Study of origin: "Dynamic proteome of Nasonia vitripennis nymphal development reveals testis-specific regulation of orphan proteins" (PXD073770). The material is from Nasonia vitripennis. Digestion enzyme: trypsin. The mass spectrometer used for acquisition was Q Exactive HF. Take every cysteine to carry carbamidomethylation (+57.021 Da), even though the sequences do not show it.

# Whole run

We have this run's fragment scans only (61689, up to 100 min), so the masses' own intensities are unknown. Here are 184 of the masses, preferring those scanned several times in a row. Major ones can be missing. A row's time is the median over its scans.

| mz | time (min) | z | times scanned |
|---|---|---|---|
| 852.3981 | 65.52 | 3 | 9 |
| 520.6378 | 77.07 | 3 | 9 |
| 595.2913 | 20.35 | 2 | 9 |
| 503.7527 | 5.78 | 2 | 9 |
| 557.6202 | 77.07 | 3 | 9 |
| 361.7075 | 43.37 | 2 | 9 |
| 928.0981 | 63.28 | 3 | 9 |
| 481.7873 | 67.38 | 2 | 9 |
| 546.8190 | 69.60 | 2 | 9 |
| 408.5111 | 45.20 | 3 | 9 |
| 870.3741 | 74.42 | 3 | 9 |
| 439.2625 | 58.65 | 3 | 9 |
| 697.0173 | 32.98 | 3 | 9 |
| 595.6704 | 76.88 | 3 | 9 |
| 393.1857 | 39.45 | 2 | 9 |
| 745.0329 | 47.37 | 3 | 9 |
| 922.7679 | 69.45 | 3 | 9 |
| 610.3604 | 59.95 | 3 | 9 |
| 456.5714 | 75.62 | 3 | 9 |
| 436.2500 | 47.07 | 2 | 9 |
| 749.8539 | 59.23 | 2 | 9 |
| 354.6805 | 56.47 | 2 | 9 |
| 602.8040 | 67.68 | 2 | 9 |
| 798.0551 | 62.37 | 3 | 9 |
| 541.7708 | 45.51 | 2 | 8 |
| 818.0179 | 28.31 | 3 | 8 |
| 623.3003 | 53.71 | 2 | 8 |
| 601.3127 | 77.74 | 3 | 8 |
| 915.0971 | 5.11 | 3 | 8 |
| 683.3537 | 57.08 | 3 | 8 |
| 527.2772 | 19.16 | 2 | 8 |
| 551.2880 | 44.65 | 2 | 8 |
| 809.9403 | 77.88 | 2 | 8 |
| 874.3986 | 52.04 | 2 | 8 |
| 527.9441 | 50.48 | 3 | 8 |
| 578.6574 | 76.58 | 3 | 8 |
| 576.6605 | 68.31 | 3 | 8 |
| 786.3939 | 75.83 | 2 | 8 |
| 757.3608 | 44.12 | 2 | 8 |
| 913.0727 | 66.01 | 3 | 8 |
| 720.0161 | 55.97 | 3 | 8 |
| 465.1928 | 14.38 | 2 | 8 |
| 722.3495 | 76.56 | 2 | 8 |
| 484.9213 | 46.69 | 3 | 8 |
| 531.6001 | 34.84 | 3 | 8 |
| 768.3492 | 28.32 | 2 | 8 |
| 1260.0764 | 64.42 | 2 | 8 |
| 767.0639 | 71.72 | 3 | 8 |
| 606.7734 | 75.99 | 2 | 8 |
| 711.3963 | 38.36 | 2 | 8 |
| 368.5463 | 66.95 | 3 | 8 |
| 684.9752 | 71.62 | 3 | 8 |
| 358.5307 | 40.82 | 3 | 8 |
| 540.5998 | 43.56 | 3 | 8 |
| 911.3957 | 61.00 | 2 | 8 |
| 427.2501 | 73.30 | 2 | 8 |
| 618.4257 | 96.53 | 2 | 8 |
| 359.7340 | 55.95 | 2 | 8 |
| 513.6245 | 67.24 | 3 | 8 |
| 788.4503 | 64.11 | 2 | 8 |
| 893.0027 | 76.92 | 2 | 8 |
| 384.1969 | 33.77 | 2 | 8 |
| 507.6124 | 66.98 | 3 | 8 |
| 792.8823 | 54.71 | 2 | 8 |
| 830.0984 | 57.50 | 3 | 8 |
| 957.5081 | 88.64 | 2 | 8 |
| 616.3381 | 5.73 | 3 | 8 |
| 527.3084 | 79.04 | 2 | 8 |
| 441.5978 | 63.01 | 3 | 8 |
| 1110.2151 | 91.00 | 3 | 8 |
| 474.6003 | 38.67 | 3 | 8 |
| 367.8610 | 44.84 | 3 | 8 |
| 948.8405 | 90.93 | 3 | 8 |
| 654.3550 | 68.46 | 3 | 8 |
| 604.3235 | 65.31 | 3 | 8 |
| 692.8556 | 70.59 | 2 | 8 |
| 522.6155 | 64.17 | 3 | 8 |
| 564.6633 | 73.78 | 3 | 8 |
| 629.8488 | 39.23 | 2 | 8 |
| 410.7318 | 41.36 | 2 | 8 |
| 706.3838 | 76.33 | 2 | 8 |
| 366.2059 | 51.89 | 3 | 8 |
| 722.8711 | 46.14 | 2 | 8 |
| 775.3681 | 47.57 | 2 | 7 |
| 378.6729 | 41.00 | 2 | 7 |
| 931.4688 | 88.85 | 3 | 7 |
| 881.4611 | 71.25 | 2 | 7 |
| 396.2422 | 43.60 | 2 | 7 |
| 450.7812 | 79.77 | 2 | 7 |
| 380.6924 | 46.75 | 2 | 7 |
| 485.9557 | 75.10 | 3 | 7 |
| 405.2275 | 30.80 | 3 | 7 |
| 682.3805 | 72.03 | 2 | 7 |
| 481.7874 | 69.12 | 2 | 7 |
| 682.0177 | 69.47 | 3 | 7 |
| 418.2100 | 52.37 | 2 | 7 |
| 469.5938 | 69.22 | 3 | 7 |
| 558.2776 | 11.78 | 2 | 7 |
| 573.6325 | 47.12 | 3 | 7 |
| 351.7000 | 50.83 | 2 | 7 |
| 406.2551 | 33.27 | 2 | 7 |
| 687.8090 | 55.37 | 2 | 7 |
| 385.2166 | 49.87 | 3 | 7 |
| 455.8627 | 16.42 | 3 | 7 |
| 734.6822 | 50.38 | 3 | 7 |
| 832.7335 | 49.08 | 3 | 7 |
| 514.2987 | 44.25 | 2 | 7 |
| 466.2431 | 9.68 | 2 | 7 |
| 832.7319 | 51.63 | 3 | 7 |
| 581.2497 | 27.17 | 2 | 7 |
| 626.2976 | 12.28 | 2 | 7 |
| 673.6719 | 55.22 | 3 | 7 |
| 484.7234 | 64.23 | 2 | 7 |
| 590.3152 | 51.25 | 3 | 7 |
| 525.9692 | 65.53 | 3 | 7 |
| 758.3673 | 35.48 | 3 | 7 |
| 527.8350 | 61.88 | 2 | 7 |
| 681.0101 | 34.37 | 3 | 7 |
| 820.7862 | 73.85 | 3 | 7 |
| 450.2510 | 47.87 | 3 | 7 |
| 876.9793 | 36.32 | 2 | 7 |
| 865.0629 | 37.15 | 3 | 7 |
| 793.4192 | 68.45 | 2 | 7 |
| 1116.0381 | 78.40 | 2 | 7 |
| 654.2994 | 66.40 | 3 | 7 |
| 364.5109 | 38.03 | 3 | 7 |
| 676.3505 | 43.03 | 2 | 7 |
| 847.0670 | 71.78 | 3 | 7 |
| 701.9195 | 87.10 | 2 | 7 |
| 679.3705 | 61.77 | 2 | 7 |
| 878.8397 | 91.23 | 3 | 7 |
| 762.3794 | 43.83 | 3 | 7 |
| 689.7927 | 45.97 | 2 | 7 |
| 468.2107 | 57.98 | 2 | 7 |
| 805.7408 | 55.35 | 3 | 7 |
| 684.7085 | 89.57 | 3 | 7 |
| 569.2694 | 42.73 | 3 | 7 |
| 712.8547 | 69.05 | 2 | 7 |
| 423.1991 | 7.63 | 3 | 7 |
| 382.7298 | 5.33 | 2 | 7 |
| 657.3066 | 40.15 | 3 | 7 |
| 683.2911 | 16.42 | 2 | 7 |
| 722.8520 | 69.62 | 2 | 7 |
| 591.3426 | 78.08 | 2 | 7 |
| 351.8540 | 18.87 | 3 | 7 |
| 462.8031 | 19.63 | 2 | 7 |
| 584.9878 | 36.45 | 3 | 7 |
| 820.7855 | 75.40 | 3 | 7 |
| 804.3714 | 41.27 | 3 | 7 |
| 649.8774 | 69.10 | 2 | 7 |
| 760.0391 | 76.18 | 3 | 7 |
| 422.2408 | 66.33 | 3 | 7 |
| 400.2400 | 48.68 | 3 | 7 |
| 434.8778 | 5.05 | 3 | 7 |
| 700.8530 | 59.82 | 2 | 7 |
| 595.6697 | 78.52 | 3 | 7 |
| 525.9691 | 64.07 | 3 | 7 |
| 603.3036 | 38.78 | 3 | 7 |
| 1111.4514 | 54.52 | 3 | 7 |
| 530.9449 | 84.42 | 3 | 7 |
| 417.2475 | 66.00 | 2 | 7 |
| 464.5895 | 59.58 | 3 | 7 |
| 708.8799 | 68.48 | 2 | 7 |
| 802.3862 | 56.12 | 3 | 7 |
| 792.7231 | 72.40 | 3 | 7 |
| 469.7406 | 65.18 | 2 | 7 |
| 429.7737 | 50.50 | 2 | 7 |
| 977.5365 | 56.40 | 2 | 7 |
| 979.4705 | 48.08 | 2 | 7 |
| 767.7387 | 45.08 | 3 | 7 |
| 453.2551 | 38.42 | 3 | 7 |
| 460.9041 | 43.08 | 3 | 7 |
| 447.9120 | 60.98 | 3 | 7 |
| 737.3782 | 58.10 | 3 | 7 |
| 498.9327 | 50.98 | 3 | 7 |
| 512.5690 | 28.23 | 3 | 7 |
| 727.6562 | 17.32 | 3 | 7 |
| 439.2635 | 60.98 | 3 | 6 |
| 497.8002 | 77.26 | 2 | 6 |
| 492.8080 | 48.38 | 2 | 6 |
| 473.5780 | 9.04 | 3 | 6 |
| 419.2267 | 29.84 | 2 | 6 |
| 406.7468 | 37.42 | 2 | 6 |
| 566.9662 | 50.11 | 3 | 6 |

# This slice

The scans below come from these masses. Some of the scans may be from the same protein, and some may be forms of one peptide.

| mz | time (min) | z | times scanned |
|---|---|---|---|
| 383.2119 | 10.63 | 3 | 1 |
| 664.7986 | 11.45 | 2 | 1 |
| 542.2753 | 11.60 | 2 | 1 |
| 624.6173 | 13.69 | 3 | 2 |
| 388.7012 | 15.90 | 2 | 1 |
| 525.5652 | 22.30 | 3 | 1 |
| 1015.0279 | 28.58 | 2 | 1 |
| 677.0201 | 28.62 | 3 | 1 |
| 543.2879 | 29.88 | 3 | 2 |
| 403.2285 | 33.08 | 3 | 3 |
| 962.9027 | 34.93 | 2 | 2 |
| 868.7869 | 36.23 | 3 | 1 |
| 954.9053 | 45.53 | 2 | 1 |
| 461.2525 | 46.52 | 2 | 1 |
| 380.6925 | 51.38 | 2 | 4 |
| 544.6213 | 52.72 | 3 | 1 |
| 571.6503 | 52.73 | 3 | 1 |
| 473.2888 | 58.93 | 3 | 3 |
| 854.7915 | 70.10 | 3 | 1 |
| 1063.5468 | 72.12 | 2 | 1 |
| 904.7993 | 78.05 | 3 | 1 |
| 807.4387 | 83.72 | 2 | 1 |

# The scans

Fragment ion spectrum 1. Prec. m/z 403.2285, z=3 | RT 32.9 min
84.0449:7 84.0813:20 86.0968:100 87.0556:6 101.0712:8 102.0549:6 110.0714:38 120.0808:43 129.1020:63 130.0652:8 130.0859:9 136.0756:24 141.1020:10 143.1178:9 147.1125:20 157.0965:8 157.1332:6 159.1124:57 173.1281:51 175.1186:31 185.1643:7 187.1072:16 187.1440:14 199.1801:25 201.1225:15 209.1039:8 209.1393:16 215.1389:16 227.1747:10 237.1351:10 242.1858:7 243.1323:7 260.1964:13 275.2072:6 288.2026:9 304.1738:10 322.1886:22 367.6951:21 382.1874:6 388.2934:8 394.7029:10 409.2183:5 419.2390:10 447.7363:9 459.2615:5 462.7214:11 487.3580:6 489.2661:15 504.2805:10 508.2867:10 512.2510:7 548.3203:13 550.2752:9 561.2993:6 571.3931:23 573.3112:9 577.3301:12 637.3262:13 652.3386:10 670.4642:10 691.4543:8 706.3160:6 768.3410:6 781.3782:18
Peptide: TVLIEYKGER (confidence 99%)
Assigned peaks: imm E-H2O (84.0449) | imm K-NH3 (84.0813) | imm L/I (86.0968) | imm E (102.0549) | imm Y (136.0756) | a2 (173.1281) | y1 (175.1186) | b2 (201.1225) | y6-H2O 2+ (382.1874) | y7 2+ (447.7363) | y8 2+ (504.2805) | y5 (652.3386) | y6 (781.3782)
Likely interfering peptide: HALPPGFVLKK, charge 3, m/z 402.92; its peaks: y1 (147.1125) | b2 (209.1039) | y2 (275.2072) | b3 (322.1886) | y3 (388.2934) | b4 (419.2390) | y4 (487.3580) | b6 (573.3112)

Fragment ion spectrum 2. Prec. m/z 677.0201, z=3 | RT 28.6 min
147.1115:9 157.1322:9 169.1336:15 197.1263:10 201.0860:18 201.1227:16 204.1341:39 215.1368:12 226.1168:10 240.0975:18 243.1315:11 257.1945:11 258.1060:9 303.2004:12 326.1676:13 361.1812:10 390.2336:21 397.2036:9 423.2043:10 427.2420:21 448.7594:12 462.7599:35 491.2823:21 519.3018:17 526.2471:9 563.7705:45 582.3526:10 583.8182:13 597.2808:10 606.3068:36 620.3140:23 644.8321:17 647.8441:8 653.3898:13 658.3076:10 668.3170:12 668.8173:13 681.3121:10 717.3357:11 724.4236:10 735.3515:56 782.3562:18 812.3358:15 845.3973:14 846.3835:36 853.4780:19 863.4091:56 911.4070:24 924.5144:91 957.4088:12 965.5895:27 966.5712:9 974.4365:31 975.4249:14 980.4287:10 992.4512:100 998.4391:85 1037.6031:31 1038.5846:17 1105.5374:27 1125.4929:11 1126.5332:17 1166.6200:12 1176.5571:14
Peptide: KKPVEAEAAIEQEDTSVGK (confidence 99%)
Assigned peaks: y1 (147.1115) | internal PV-CO (169.1336) | internal PV (197.1263) | internal EA (201.0860) | y2 (204.1341) | internal IE-CO (215.1368) | internal EQ-H2O (240.0975) | internal IE (243.1315) | b2 (257.1945) | internal EQ (258.1060) | y3 (303.2004) | internal PVE (326.1676) | y4 (390.2336) | y8-H2O 2+ (423.2043) | b8 2+ (427.2420) | b9 2+ (462.7599) | y5 (491.2823) | b10 2+ (519.3018) | internal PVEAE (526.2471) | b5 (582.3526) | b11 2+ (583.8182) | y6 (606.3068) | b12 2+ (647.8441) | b6 (653.3898) | y7-H2O (717.3357) | y7 (735.3515) | y8-H2O (845.3973) | y8-NH3 (846.3835) | b8 (853.4780) | y8 (863.4091) | b9 (924.5144) | y9-H2O (974.4365) | y9-NH3 (975.4249) | y9 (992.4512) | b10 (1037.6031) | y10 (1105.5374) | b11 (1166.6200) | y11 (1176.5571)

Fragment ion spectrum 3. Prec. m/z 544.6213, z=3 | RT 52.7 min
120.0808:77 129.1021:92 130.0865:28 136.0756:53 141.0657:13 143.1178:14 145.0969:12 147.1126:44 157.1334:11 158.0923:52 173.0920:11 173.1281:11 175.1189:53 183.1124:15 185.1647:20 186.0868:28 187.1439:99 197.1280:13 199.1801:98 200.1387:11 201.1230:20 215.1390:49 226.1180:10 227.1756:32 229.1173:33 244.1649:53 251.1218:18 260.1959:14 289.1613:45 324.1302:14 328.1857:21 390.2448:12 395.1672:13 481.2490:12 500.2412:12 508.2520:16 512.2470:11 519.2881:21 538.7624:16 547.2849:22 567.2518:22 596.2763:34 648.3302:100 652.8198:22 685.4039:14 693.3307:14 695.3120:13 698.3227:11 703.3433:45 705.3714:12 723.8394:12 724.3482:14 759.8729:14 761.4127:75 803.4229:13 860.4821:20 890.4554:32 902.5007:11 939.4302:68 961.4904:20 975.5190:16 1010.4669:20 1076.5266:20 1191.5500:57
Peptide: LLTLDDAEIEESKR (confidence 99%)
Assigned peaks: y1-NH3 (158.0923) | y1 (175.1189) | a2 (199.1801) | b2 (227.1756) | y3 (390.2448) | y8 2+ (481.2490) | y4 (519.2881) | y9 2+ (538.7624) | y10 2+ (596.2763) | y5 (648.3302) | y11 2+ (652.8198) | y12 2+ (703.3433) | y6 (761.4127) | y7 (890.4554) | y8 (961.4904) | y9 (1076.5266) | y10 (1191.5500)

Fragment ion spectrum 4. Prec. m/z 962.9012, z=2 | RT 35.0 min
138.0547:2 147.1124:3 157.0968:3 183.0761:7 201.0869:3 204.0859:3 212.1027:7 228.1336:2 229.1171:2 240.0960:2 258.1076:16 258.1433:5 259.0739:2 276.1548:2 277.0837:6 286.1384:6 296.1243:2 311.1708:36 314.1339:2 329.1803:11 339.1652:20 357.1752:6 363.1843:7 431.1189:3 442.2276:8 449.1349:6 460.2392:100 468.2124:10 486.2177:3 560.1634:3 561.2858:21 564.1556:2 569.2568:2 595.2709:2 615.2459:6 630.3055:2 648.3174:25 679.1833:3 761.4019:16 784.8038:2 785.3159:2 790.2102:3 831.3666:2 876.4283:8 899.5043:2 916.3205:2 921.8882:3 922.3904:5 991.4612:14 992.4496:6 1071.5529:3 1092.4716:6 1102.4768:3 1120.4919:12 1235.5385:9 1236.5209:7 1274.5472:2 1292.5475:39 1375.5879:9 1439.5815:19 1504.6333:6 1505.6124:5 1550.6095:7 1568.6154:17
Peptide: EAGVEM[Oxidation]GDEDDLSTPSEK (confidence 99%)
Assigned peaks: y1 (147.1124) | internal GV (157.0968) | b2-H2O (183.0761) | b2 (201.0869) | internal AGV (228.1336) | internal VE (229.1171) | b3-H2O (240.0960) | b3 (258.1076) | y2-H2O (258.1433) | internal EM[Oxidation]-H2O (259.0739) | y2 (276.1548) | internal EM[Oxidation] (277.0837) | internal GVE (286.1384) | internal PSE-H2O (296.1243) | internal PSE (314.1339) | a4 (329.1803) | b4-H2O (339.1652) | b4 (357.1752) | y3 (363.1843) | y4-H2O (442.2276) | internal EM[Oxidation]GD (449.1349) | y4 (460.2392) | b5-H2O (468.2124) | b5 (486.2177) | y5 (561.2858) | b6-CH4SO (569.2568) | b6-H2O (615.2459) | y6-H2O (630.3055) | y6 (648.3174) | y7 (761.4019) | y8 (876.4283) | y9 (991.4612) | y10-H2O (1102.4768) | y10 (1120.4919) | y12 (1292.5475) | y13-CH4SO (1375.5879) | y13 (1439.5815) | y14-CH4SO (1504.6333) | y14-H2O (1550.6095) | y14 (1568.6154)

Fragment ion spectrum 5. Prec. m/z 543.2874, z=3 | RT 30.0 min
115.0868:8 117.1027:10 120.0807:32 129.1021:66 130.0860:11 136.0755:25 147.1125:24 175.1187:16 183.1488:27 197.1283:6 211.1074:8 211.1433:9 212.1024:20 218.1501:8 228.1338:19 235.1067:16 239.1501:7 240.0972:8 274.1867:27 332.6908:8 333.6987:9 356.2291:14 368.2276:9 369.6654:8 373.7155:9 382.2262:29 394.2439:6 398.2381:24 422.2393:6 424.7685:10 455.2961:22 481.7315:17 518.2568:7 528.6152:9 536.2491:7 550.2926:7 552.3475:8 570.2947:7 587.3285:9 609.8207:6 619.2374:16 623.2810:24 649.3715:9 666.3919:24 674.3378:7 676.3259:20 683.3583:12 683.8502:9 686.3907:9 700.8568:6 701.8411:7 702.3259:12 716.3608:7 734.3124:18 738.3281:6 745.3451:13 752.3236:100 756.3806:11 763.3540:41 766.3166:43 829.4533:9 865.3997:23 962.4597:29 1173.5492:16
Peptide: VQKVPNPIESCTQK (confidence 99%)
Assigned peaks: y1-H2O (129.1021) | y1-NH3 (130.0860) | y1 (147.1125) | internal PI-CO (183.1488) | internal VP (197.1283) | b2-NH3 (211.1074) | internal PI (211.1433) | internal PN (212.1024) | b2 (228.1338) | b6 2+ (333.6987) | b3 (356.2291) | b7-NH3 2+ (373.7155) | b7 2+ (382.2262) | internal PNPI (422.2393) | b4 (455.2961) | y8 2+ (481.7315) | y4 (536.2491) | b5 (552.3475) | y5 (623.2810) | b6-NH3 (649.3715) | b6 (666.3919) | y12 2+ (700.8568) | y6-H2O (734.3124) | y6 (752.3236) | y13-NH3 2+ (756.3806) | y7 (865.3997) | y8 (962.4597) | y10 (1173.5492)

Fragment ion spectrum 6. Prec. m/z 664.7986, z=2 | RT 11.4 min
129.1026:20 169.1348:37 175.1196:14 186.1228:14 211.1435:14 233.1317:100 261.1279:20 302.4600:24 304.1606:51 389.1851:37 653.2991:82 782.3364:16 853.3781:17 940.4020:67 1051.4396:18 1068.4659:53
Peptide: M[Oxidation]IQSAEPHDER (confidence 99%)
Assigned peaks: y1 (175.1196) | a2 (233.1317) | b2 (261.1279) | y2 (304.1606) | b3 (389.1851) | y5 (653.2991) | y6 (782.3364) | y7 (853.3781) | y8 (940.4020) | y9-NH3 (1051.4396) | y9 (1068.4659)

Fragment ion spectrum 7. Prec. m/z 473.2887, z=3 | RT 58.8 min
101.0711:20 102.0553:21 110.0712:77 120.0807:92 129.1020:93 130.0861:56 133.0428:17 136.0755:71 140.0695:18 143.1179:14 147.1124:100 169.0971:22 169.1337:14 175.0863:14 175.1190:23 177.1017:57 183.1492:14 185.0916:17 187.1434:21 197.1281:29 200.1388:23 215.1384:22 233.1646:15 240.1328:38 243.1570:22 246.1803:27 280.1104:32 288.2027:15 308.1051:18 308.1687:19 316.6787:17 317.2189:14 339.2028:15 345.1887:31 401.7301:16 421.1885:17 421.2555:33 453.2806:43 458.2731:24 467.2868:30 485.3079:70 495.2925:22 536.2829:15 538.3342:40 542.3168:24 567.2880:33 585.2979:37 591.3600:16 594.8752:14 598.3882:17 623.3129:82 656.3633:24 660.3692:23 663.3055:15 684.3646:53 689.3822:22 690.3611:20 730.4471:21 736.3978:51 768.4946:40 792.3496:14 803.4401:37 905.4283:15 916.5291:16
Peptide: no reliable match
Part of the spectrum fits: RTPETVISDVFR, charge 3, m/z 473.92; its peaks: y1 (175.1190) | y3 (421.2555) | y4 (536.2829) | b5 (585.2979) | y5 (623.3129) | b6 (684.3646) | y6 (736.3978)

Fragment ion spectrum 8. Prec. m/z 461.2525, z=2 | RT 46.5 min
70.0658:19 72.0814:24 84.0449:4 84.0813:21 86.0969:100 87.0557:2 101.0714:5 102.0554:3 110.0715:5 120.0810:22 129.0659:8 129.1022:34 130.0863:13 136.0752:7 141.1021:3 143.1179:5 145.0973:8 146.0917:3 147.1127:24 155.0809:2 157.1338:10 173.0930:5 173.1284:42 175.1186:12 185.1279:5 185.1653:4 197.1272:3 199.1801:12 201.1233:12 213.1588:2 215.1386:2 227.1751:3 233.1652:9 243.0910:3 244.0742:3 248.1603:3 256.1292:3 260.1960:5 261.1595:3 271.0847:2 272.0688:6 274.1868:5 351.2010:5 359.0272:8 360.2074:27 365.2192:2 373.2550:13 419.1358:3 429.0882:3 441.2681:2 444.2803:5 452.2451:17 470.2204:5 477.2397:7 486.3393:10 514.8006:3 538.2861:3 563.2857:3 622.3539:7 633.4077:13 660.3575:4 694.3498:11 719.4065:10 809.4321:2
Peptide: QCFIVVR (confidence 99%)
Assigned peaks: imm V (72.0814) | imm Q-NH3 (84.0449) | imm L/I (86.0969) | a1 (101.0714) | imm F (120.0810) | y1 (175.1186) | b2-H2O (271.0847) | b2-NH3 (272.0688) | y2 (274.1868) | y3 (373.2550) | b3-NH3 (419.1358) | precursor-H2O 2+ (452.2451) | y4 (486.3393) | y5 (633.4077)

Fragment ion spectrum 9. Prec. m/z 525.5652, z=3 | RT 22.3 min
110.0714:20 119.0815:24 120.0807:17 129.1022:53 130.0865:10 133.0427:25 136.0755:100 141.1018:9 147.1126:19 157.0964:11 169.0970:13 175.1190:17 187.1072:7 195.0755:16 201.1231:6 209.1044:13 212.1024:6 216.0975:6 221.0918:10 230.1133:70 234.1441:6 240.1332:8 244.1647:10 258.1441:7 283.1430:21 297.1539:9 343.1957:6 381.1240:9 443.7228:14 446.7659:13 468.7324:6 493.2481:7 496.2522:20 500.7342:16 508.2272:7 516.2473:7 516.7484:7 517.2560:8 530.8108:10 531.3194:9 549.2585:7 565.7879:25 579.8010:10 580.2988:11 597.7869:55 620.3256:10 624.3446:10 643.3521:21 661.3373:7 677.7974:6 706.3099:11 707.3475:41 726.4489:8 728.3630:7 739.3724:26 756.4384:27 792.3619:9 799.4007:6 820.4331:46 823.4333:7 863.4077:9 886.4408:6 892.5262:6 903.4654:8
Peptide: YGCPPHAGGGIGM[Oxidation]ER (confidence 99%)
Assigned peaks: imm H (110.0714) | imm C(cam) (133.0427) | imm Y (136.0755) | y1 (175.1190) | b2 (221.0918) | b3 (381.1240) | y10-CH4SO 2+ (468.7324) | y10 2+ (500.7342) | y4 (508.2272) | y11 2+ (549.2585) | y12-CH4SO 2+ (565.7879) | y12 2+ (597.7869) | y13 2+ (677.7974) | y14 2+ (706.3099) | y8-CH4SO (728.3630) | y8 (792.3619) | y9-CH4SO (799.4007) | y9 (863.4077)

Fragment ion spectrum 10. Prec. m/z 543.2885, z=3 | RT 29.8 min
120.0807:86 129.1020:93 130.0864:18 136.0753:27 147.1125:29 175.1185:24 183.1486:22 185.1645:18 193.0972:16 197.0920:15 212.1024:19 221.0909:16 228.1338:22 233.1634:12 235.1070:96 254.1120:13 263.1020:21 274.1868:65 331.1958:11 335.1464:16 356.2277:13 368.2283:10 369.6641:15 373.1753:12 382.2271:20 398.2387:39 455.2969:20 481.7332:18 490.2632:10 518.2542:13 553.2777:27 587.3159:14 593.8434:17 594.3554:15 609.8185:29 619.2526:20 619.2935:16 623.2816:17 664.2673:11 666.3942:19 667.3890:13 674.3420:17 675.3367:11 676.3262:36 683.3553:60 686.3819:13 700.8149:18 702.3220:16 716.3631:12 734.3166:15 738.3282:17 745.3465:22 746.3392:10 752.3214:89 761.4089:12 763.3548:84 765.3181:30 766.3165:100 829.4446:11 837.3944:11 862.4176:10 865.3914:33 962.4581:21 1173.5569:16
The same precursor as scan 5 and at about the same time. Recurring here: scan 5's b6, b7 2+, y1, y5, y6, y8, y8 2+ and y10.
Peptide: VQKVPNPIESCTQK (confidence 99%)
Assigned peaks: y1-H2O (129.1020) | y1-NH3 (130.0864) | y1 (147.1125) | b2 (228.1338) | b3 (356.2277) | b7 2+ (382.2271) | b4 (455.2969) | y8 2+ (481.7332) | y5 (623.2816) | b6 (666.3942) | y6-H2O (734.3166) | y6 (752.3214) | y8 (962.4581) | y10 (1173.5569)

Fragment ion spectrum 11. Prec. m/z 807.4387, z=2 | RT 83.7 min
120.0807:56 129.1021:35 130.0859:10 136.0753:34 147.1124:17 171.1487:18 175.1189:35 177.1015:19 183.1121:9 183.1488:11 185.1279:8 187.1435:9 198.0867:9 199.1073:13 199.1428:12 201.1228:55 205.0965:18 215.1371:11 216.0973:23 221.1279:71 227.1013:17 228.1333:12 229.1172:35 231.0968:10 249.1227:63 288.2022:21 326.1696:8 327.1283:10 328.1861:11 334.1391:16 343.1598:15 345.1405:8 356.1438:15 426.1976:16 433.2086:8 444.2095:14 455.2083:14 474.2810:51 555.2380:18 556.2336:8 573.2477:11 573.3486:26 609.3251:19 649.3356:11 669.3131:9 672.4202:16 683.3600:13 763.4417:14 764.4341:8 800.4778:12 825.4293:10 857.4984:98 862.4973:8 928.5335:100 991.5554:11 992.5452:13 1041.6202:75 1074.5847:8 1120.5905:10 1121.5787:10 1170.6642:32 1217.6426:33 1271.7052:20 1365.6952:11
Peptide: DLNTELAGQVVWIR (confidence 99%)
Assigned peaks: internal VV-CO (171.1487) | y1 (175.1189) | internal LA (185.1279) | internal NT-H2O (198.0867) | internal VV (199.1428) | a2 (201.1228) | internal NT (216.0973) | internal LN (228.1333) | b2 (229.1172) | internal TE (231.0968) | y2 (288.2022) | internal NTE-H2O (327.1283) | b3 (343.1598) | internal NTE (345.1405) | b4-H2O (426.1976) | b4 (444.2095) | y3 (474.2810) | b5-H2O (555.2380) | b5 (573.2477) | y4 (573.3486) | b6-NH3 (669.3131) | y5 (672.4202) | y6 (800.4778) | y7 (857.4984) | y8 (928.5335) | y9 (1041.6202) | y10 (1170.6642) | y11 (1271.7052)

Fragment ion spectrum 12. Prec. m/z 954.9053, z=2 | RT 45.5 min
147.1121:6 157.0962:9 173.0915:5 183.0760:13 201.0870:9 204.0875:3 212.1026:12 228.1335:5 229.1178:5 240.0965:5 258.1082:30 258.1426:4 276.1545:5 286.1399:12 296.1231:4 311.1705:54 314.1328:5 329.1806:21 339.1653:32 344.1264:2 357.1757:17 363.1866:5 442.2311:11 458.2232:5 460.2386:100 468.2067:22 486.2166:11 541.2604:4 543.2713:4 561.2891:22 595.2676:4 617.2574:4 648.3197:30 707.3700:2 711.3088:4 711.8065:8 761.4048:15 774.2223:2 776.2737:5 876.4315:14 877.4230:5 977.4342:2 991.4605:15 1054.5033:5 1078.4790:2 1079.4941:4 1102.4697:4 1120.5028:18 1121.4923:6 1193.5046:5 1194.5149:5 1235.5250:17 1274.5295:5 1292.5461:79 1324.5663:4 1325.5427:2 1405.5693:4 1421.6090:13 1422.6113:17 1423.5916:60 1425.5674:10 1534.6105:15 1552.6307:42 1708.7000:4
Against scan 4, this peptide measures about 15.99 Da lighter. The peaks in common include that scan's y4, y5, y6, y7, y8, y9, y10 and y12. Moved by the same mass: scan 4's y13 to 1423.5916, y14 to 1552.6307.
Peptide: EAGVEMGDEDDLSTPSEK (confidence 99%)
Assigned peaks: y1 (147.1121) | internal GV (157.0962) | a2 (173.0915) | b2-H2O (183.0760) | b2 (201.0870) | internal AGV (228.1335) | internal VE (229.1178) | b3-H2O (240.0965) | b3 (258.1082) | y2-H2O (258.1426) | y2 (276.1545) | internal GVE (286.1399) | internal PSE-H2O (296.1231) | internal PSE (314.1328) | a4 (329.1806) | b4-H2O (339.1653) | b4 (357.1757) | y3 (363.1866) | y4-H2O (442.2311) | a5 (458.2232) | y4 (460.2386) | b5-H2O (468.2067) | b5 (486.2166) | y5-H2O (543.2713) | y5 (561.2891) | b6 (617.2574) | y6 (648.3197) | y7 (761.4048) | y8 (876.4315) | y9 (991.4605) | y10 (1120.5028) | y11 (1235.5250) | y12-H2O (1274.5295) | y12 (1292.5461) | y13-H2O (1405.5693) | y13 (1423.5916) | y14-H2O (1534.6105) | y14 (1552.6307) | y16 (1708.7000)

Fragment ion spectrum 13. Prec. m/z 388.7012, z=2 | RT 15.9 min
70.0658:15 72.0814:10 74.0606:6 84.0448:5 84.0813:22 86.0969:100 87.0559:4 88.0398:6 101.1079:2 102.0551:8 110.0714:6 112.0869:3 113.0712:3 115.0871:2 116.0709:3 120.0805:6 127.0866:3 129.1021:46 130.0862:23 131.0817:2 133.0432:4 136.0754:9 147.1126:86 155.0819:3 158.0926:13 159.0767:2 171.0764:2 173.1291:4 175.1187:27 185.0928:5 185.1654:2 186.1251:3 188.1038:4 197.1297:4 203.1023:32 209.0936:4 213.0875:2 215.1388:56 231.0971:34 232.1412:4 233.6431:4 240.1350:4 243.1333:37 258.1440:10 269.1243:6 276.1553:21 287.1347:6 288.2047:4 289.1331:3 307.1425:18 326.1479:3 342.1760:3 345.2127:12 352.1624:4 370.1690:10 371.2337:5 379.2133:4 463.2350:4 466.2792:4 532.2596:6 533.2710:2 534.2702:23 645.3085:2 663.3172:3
Peptide: LEAGVCK (confidence 99%)
Assigned peaks: imm V (72.0814) | imm E-H2O (84.0448) | imm K-NH3 (84.0813) | imm L/I (86.0969) | imm K (101.1079) | imm E (102.0551) | y1-H2O (129.1021) | y1-NH3 (130.0862) | imm C(cam) (133.0432) | y1 (147.1126) | a2 (215.1388) | b2 (243.1333) | y2-H2O (289.1331) | y2 (307.1425) | y4 (463.2350) | y5 (534.2702) | y6-H2O (645.3085) | y6 (663.3172)

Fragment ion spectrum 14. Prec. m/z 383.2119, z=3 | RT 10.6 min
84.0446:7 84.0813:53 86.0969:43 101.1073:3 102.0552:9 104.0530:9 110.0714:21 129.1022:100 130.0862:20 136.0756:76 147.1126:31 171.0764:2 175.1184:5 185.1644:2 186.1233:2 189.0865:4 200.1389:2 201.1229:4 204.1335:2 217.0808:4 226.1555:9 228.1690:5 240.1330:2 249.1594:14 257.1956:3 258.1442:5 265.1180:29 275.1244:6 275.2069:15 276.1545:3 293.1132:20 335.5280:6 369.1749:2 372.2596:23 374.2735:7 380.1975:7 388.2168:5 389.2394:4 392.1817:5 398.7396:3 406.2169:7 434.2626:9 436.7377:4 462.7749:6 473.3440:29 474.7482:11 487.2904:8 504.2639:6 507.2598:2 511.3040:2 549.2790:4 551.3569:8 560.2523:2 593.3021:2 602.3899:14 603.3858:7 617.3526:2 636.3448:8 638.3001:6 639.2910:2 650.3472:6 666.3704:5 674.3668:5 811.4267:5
Peptide: AKHHGIDIEK (confidence 99%)
Assigned peaks: imm E-H2O (84.0446) | imm K-NH3 (84.0813) | imm L/I (86.0969) | imm K (101.1073) | imm E (102.0552) | imm H (110.0714) | y1-H2O (129.1022) | y1-NH3 (130.0862) | y1 (147.1126) | b2 (200.1389) | y2-H2O (258.1442) | y2 (276.1545) | b7 2+ (380.1975) | y3 (389.2394) | y7 2+ (406.2169) | b8 2+ (436.7377) | y8 2+ (474.7482) | y4 (504.2639) | y5 (617.3526) | y6 (674.3668) | y7 (811.4267)

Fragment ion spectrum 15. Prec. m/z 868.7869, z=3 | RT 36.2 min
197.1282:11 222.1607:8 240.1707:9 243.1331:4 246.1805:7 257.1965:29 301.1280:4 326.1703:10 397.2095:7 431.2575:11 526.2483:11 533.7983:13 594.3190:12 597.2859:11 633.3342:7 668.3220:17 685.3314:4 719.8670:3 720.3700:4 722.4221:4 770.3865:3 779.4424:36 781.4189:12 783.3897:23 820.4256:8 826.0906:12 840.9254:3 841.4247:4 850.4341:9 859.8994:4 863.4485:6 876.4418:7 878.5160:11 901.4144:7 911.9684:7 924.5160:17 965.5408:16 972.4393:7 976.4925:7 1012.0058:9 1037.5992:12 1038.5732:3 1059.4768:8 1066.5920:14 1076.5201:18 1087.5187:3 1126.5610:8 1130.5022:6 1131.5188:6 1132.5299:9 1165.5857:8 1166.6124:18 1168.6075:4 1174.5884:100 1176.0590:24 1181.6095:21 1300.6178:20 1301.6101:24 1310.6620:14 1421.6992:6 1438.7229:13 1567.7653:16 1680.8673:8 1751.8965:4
Against scan 2, the neutral mass is about 575.30 Da heavier. Recurring here: that scan's b2, b9 and b10. Moved by the same mass: that scan's y1 to 722.4221 (y6 here), y2 to 779.4424 (y7 here), y3 to 878.5160 (y8 here), y4 to 965.5408 (y9 here), y5 to 1066.5920 (y10 here).
Peptide: KKPVEAEAAIEQEDTSVGKYGQVK (confidence 99%)
Assigned peaks: internal PV (197.1282) | b2-NH3 (240.1707) | internal IE (243.1331) | y2 (246.1805) | b2 (257.1965) | internal PVE (326.1703) | internal PVEA (397.2095) | y4 (431.2575) | internal PVEAE (526.2483) | y10 2+ (533.7983) | y5 (594.3190) | internal PVEAEA (597.2859) | y13 2+ (719.8670) | y13 2+ 13C (720.3700) | y6 (722.4221) | y7 (779.4424) | y22 3+ (783.3897) | b15 2+ (820.4256) | y23 3+ (826.0906) | y15 2+ (840.9254) | y15 2+ 13C (841.4247) | y16 2+ (876.4418) | y8 (878.5160) | y17 2+ (911.9684) | b9 (924.5160) | y9 (965.5408) | y18 2+ (976.4925) | y19 2+ (1012.0058) | b10 (1037.5992) | y10 (1066.5920) | y20 2+ (1076.5201) | y22-H2O 2+ (1165.5857) | y22 2+ (1174.5884) | y11 (1181.6095) | y12 (1310.6620) | y13-NH3 (1421.6992) | y13 (1438.7229) | y14 (1567.7653) | y15 (1680.8673) | y16 (1751.8965)

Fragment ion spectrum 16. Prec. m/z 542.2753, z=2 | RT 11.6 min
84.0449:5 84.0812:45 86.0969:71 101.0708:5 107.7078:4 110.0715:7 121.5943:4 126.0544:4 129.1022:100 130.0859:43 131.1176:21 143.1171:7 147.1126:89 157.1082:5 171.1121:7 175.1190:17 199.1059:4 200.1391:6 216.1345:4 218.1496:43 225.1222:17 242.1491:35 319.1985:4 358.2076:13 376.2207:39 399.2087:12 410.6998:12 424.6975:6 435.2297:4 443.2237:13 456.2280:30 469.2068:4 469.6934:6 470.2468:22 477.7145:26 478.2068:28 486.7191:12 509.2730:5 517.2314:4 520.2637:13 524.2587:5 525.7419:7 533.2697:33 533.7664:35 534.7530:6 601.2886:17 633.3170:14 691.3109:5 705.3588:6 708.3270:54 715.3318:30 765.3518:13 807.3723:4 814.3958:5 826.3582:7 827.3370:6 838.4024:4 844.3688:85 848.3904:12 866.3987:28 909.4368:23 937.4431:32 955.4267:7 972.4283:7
Peptide: RTFSTDGTAK (confidence 90%)
Assigned peaks: imm K-NH3 (84.0812) | y1-H2O (129.1022) | y1-NH3 (130.0859) | y1 (147.1126) | y2-H2O (200.1391) | y2 (218.1496) | y3 (319.1985) | y4-H2O (358.2076) | y4 (376.2207) | b8-H2O 2+ (424.6975) | precursor-H2O 2+ (533.2697) | precursor-NH3 2+ (533.7664) | b6-NH3 (691.3109) | b6 (708.3270) | b7 (765.3518) | a8 (838.4024) | b8-H2O (848.3904) | b8 (866.3987) | y9-H2O (909.4368) | b9 (937.4431)
Likely interfering peptide: IQENMASHR, charge 2, m/z 543.26; its peaks: y1 (175.1190) | b2 (242.1491) | y3 (399.2087) | y4 (470.2468) | y5 (601.2886) | y6 (715.3318) | y7 (844.3688) | y8 (972.4283)

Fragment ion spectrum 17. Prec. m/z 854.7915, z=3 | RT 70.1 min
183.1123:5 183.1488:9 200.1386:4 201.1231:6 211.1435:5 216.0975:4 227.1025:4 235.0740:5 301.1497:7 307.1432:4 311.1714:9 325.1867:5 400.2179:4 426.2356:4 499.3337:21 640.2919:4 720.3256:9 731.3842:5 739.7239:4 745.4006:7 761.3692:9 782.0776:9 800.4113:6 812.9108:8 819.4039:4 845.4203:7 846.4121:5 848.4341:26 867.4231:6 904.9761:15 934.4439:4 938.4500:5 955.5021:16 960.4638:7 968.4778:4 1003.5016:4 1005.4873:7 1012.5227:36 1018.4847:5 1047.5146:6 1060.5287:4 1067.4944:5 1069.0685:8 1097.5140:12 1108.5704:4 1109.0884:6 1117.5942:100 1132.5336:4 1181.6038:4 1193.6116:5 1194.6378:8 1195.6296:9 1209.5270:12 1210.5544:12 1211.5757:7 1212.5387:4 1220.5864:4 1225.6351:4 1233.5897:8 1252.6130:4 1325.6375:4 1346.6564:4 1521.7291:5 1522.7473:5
Peptide: LSQPINTIAYTVGDRDTLTSVAAR (confidence 90%)
Assigned peaks: b2-H2O (183.1123) | internal PI-CO (183.1488) | b2 (201.1231) | internal PI (211.1435) | internal SQ (216.0975) | b3-H2O (311.1714) | internal PIN (325.1867) | internal NTIA (400.2179) | b4 (426.2356) | y14 2+ (731.3842) | y21 3+ (745.4006) | y15 2+ (812.9108) | y16 2+ (848.4341) | y17 2+ (904.9761) | y18 2+ (955.5021) | y19 2+ (1012.5227) | y20 2+ (1069.0685) | y21-H2O 2+ (1108.5704) | y21-NH3 2+ (1109.0884) | y21 2+ (1117.5942) | y22 2+ (1181.6038) | b23 2+ (1194.6378)
Likely interfering peptide: M[Oxidation]SELGELDVPEGDFR, charge 2, m/z 855.39; its peaks: b2 (235.0740) | y6 (720.3256) | y7 (819.4039) | y9 (1047.5146) | y12 (1346.6564)

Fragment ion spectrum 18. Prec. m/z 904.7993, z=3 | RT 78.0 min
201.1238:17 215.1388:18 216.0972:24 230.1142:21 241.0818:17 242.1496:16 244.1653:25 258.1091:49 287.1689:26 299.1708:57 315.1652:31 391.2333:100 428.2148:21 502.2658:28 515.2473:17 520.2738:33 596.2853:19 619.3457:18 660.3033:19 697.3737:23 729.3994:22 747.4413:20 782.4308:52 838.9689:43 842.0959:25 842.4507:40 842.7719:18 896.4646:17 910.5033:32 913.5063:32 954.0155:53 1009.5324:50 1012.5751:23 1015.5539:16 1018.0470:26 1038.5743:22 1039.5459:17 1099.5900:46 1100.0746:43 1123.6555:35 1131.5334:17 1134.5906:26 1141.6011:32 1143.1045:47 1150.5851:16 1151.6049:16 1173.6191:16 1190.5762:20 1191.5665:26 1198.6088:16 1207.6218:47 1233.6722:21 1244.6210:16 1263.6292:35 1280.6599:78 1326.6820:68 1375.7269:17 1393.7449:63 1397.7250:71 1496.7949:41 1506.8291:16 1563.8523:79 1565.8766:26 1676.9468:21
Peptide: GLQESYQTEIGIINQQYKVEPFK (confidence 99%)
Assigned peaks: internal QT (230.1142) | internal LQ (242.1496) | internal QE (258.1091) | b3 (299.1708) | y3 (391.2333) | b4 (428.2148) | y4-H2O (502.2658) | b5 (515.2473) | y4 (520.2738) | y5 (619.3457) | b6-H2O (660.3033) | y11 2+ (697.3737) | y6 (747.4413) | y13 2+ (782.4308) | y14 2+ (838.9689) | y7 (910.5033) | y16 2+ (954.0155) | y17-NH3 2+ (1009.5324) | y17 2+ (1018.0470) | y8 (1038.5743) | y18 2+ (1099.5900) | b10-H2O (1131.5334) | y19-NH3 2+ (1134.5906) | y19 2+ (1143.1045) | y20-H2O 2+ (1198.6088) | y20 2+ (1207.6218) | y10-NH3 (1263.6292) | y10 (1280.6599) | y11-H2O (1375.7269) | y11 (1393.7449) | y12 (1506.8291) | y13 (1563.8523) | y14 (1676.9468)

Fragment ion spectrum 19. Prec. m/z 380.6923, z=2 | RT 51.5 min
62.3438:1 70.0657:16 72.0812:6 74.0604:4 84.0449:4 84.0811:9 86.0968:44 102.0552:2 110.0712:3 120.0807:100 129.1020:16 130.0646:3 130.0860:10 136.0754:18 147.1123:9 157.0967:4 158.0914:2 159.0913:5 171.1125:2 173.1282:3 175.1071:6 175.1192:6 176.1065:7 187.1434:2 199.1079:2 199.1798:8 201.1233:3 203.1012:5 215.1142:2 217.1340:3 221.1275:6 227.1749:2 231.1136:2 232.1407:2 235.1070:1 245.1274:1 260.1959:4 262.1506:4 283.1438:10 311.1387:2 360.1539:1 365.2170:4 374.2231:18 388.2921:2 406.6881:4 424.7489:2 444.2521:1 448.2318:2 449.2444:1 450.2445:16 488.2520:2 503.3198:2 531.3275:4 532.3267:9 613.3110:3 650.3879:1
Peptide: unassigned

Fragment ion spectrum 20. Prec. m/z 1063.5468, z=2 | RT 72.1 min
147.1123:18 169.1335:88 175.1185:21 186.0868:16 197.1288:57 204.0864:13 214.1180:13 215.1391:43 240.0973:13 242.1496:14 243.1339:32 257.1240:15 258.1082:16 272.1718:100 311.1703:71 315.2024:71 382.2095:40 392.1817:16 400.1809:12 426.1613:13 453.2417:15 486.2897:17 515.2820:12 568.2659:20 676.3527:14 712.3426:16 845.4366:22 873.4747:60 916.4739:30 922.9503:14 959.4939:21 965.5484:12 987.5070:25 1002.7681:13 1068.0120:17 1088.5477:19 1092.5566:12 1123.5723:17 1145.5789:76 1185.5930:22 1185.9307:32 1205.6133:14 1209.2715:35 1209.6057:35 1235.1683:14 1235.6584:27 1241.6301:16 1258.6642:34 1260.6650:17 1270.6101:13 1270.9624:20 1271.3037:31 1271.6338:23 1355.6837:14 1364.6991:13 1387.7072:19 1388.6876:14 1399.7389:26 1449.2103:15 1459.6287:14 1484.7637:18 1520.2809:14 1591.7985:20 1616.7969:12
Peptide: not identified

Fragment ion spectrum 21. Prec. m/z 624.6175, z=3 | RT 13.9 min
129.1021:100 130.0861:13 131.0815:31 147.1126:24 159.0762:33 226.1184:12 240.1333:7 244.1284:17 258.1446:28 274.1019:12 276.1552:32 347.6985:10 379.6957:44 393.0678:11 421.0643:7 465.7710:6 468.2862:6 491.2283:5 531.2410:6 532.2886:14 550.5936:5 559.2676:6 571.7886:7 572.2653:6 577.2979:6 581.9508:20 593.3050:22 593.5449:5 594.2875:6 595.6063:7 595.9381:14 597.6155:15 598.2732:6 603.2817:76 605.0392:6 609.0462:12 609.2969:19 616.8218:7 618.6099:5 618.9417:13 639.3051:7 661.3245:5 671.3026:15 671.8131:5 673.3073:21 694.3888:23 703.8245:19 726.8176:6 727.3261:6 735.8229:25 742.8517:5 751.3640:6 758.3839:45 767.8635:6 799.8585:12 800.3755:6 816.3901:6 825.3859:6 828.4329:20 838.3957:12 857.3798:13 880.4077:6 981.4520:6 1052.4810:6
Peptide: ASSVSFSLDSNNEEQEK picked at isotope +1 (confidence 75%)
Assigned peaks: y1-H2O (129.1021) | y1-NH3 (130.0861) | a2 (131.0815) | y1 (147.1126) | b2 (159.0762) | y2-H2O (258.1446) | y2 (276.1552) | precursor-NH3 3+ (618.6099) | precursor-NH3 3+ 13C (618.9417) | b10 (981.4520)

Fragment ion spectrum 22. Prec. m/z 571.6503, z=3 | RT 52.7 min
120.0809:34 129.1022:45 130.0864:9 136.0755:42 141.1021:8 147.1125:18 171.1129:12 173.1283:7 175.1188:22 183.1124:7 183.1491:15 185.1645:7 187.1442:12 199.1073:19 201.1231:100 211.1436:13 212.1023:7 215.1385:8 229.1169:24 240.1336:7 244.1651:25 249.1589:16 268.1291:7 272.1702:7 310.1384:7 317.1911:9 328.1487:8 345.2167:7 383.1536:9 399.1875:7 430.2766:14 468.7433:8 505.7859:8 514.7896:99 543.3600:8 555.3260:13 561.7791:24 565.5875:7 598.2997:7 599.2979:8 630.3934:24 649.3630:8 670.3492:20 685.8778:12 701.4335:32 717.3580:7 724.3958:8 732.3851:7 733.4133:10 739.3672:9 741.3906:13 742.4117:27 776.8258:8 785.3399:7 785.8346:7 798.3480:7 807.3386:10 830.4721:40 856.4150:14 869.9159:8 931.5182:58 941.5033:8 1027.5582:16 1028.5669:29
Peptide: DILTNKGFVEIHTPK picked at isotope +1 (confidence 99%)
Assigned peaks: imm F (120.0809) | y1-H2O (129.1022) | y1-NH3 (130.0864) | y1 (147.1125) | a2 (201.1231) | b2 (229.1169) | y2 (244.1651) | y3 (345.2167) | y12 2+ (685.8778) | y6 (724.3958) | y13-H2O 2+ (733.4133) | b7 (742.4117) | y9 (1027.5582) | y9 13C (1028.5669)

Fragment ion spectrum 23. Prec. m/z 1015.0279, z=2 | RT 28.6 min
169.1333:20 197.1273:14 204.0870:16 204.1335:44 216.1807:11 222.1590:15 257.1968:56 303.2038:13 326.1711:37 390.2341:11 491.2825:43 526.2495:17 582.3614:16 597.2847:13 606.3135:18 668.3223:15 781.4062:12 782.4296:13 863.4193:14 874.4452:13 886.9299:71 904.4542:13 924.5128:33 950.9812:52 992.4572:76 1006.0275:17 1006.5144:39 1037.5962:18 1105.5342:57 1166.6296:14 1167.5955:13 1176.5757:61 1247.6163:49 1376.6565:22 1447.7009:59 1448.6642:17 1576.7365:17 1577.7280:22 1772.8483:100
Same neutral mass as scan 2, at another charge and at about the same time. Shared peaks include that scan's y3, y4, y5, y6, y8, y9, y10 and y11.
Peptide: KKPVEAEAAIEQEDTSVGK (confidence 99%)
Assigned peaks: internal PV-CO (169.1333) | internal PV (197.1273) | y2 (204.1335) | b2 (257.1968) | y3 (303.2038) | internal PVE (326.1711) | y4 (390.2341) | y5 (491.2825) | internal PVEAE (526.2495) | b5 (582.3614) | internal PVEAEA (597.2847) | y6 (606.3135) | b7 (782.4296) | y8 (863.4193) | y17 2+ (886.9299) | b17-H2O 2+ (904.4542) | b9 (924.5128) | y18 2+ (950.9812) | y9 (992.4572) | precursor-H2O 2+ (1006.0275) | precursor-NH3 2+ (1006.5144) | b10 (1037.5962) | y10 (1105.5342) | b11 (1166.6296) | y11 (1176.5757) | y12 (1247.6163) | y13 (1376.6565) | y14 (1447.7009) | y15 (1576.7365) | y15 13C (1577.7280) | y17 (1772.8483)

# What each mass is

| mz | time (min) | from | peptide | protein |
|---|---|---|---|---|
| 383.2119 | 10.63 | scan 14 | AKHHGIDIEK | Aspartate--tRNA ligase, cytoplasmic (A0A7M7G7E5) |
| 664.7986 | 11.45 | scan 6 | M[Oxidation]IQSAEPHDER | Aspartate--tRNA ligase, cytoplasmic (A0A7M7G7E5) |
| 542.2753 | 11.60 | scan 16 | RTFSTDGTAK | Salivary secreted peptide (A0A7M7IS60) |
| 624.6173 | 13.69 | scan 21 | ASSVSFSLDSNNEEQEK picked at isotope +1 (uncertain) | Oxidation resistance protein 1 (A0A7M7M1R0), if the peptide is right |
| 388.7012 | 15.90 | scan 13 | LEAGVCK | Aspartate--tRNA ligase, cytoplasmic (A0A7M7G7E5) |
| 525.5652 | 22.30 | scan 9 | YGCPPHAGGGIGM[Oxidation]ER | Aspartate--tRNA ligase, cytoplasmic (A0A7M7G7E5) |
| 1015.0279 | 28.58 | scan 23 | KKPVEAEAAIEQEDTSVGK | Aspartate--tRNA ligase, cytoplasmic (A0A7M7G7E5) |
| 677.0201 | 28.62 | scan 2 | KKPVEAEAAIEQEDTSVGK | Aspartate--tRNA ligase, cytoplasmic (A0A7M7G7E5) |
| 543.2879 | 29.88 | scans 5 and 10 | VQKVPNPIESCTQK | Aspartate--tRNA ligase, cytoplasmic (A0A7M7G7E5) |
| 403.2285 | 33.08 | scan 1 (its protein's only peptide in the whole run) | TVLIEYKGER | Sulfatase N-terminal domain-containing protein (A0A7M6UCQ7) (rests on one peptide) |
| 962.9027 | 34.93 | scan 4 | EAGVEM[Oxidation]GDEDDLSTPSEK | Aspartate--tRNA ligase, cytoplasmic (A0A7M7G7E5) |
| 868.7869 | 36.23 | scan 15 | KKPVEAEAAIEQEDTSVGKYGQVK | Aspartate--tRNA ligase, cytoplasmic (A0A7M7G7E5) |
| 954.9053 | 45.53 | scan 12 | EAGVEMGDEDDLSTPSEK | Aspartate--tRNA ligase, cytoplasmic (A0A7M7G7E5) |
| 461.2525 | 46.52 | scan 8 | QCFIVVR | Aspartate--tRNA ligase, cytoplasmic (A0A7M7G7E5) |
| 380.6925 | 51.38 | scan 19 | not assigned | - |
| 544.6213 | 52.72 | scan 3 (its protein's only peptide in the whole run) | LLTLDDAEIEESKR | RNA-binding protein 25 (A0A7M7H746) (rests on one peptide) |
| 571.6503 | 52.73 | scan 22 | DILTNKGFVEIHTPK picked at isotope +1 | Aspartate--tRNA ligase, cytoplasmic (A0A7M7G7E5) |
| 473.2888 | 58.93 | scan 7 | not assigned | - |
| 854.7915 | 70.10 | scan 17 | LSQPINTIAYTVGDRDTLTSVAAR | Oxidation resistance protein 1 (A0A7M7M1R0) |
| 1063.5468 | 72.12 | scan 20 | not assigned | - |
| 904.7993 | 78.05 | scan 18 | GLQESYQTEIGIINQQYKVEPFK | Aspartate--tRNA ligase, cytoplasmic (A0A7M7G7E5) |
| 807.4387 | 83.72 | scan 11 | DLNTELAGQVVWIR | Aspartate--tRNA ligase, cytoplasmic (A0A7M7G7E5) |

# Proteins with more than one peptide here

- Scans 2, 4, 5, 6, 8, 9, 10, 11, 12, 13, 14, 15, 18, 22 and 23: 12 peptides of Aspartate--tRNA ligase, cytoplasmic (100122479, A0A7M7G7E5). These scans cover residues 34-68, 75-88, 100-106, 145-158, 224-230, 234-248, 342-364, 383-400, 468-477 and 487-501 of its 527 residues.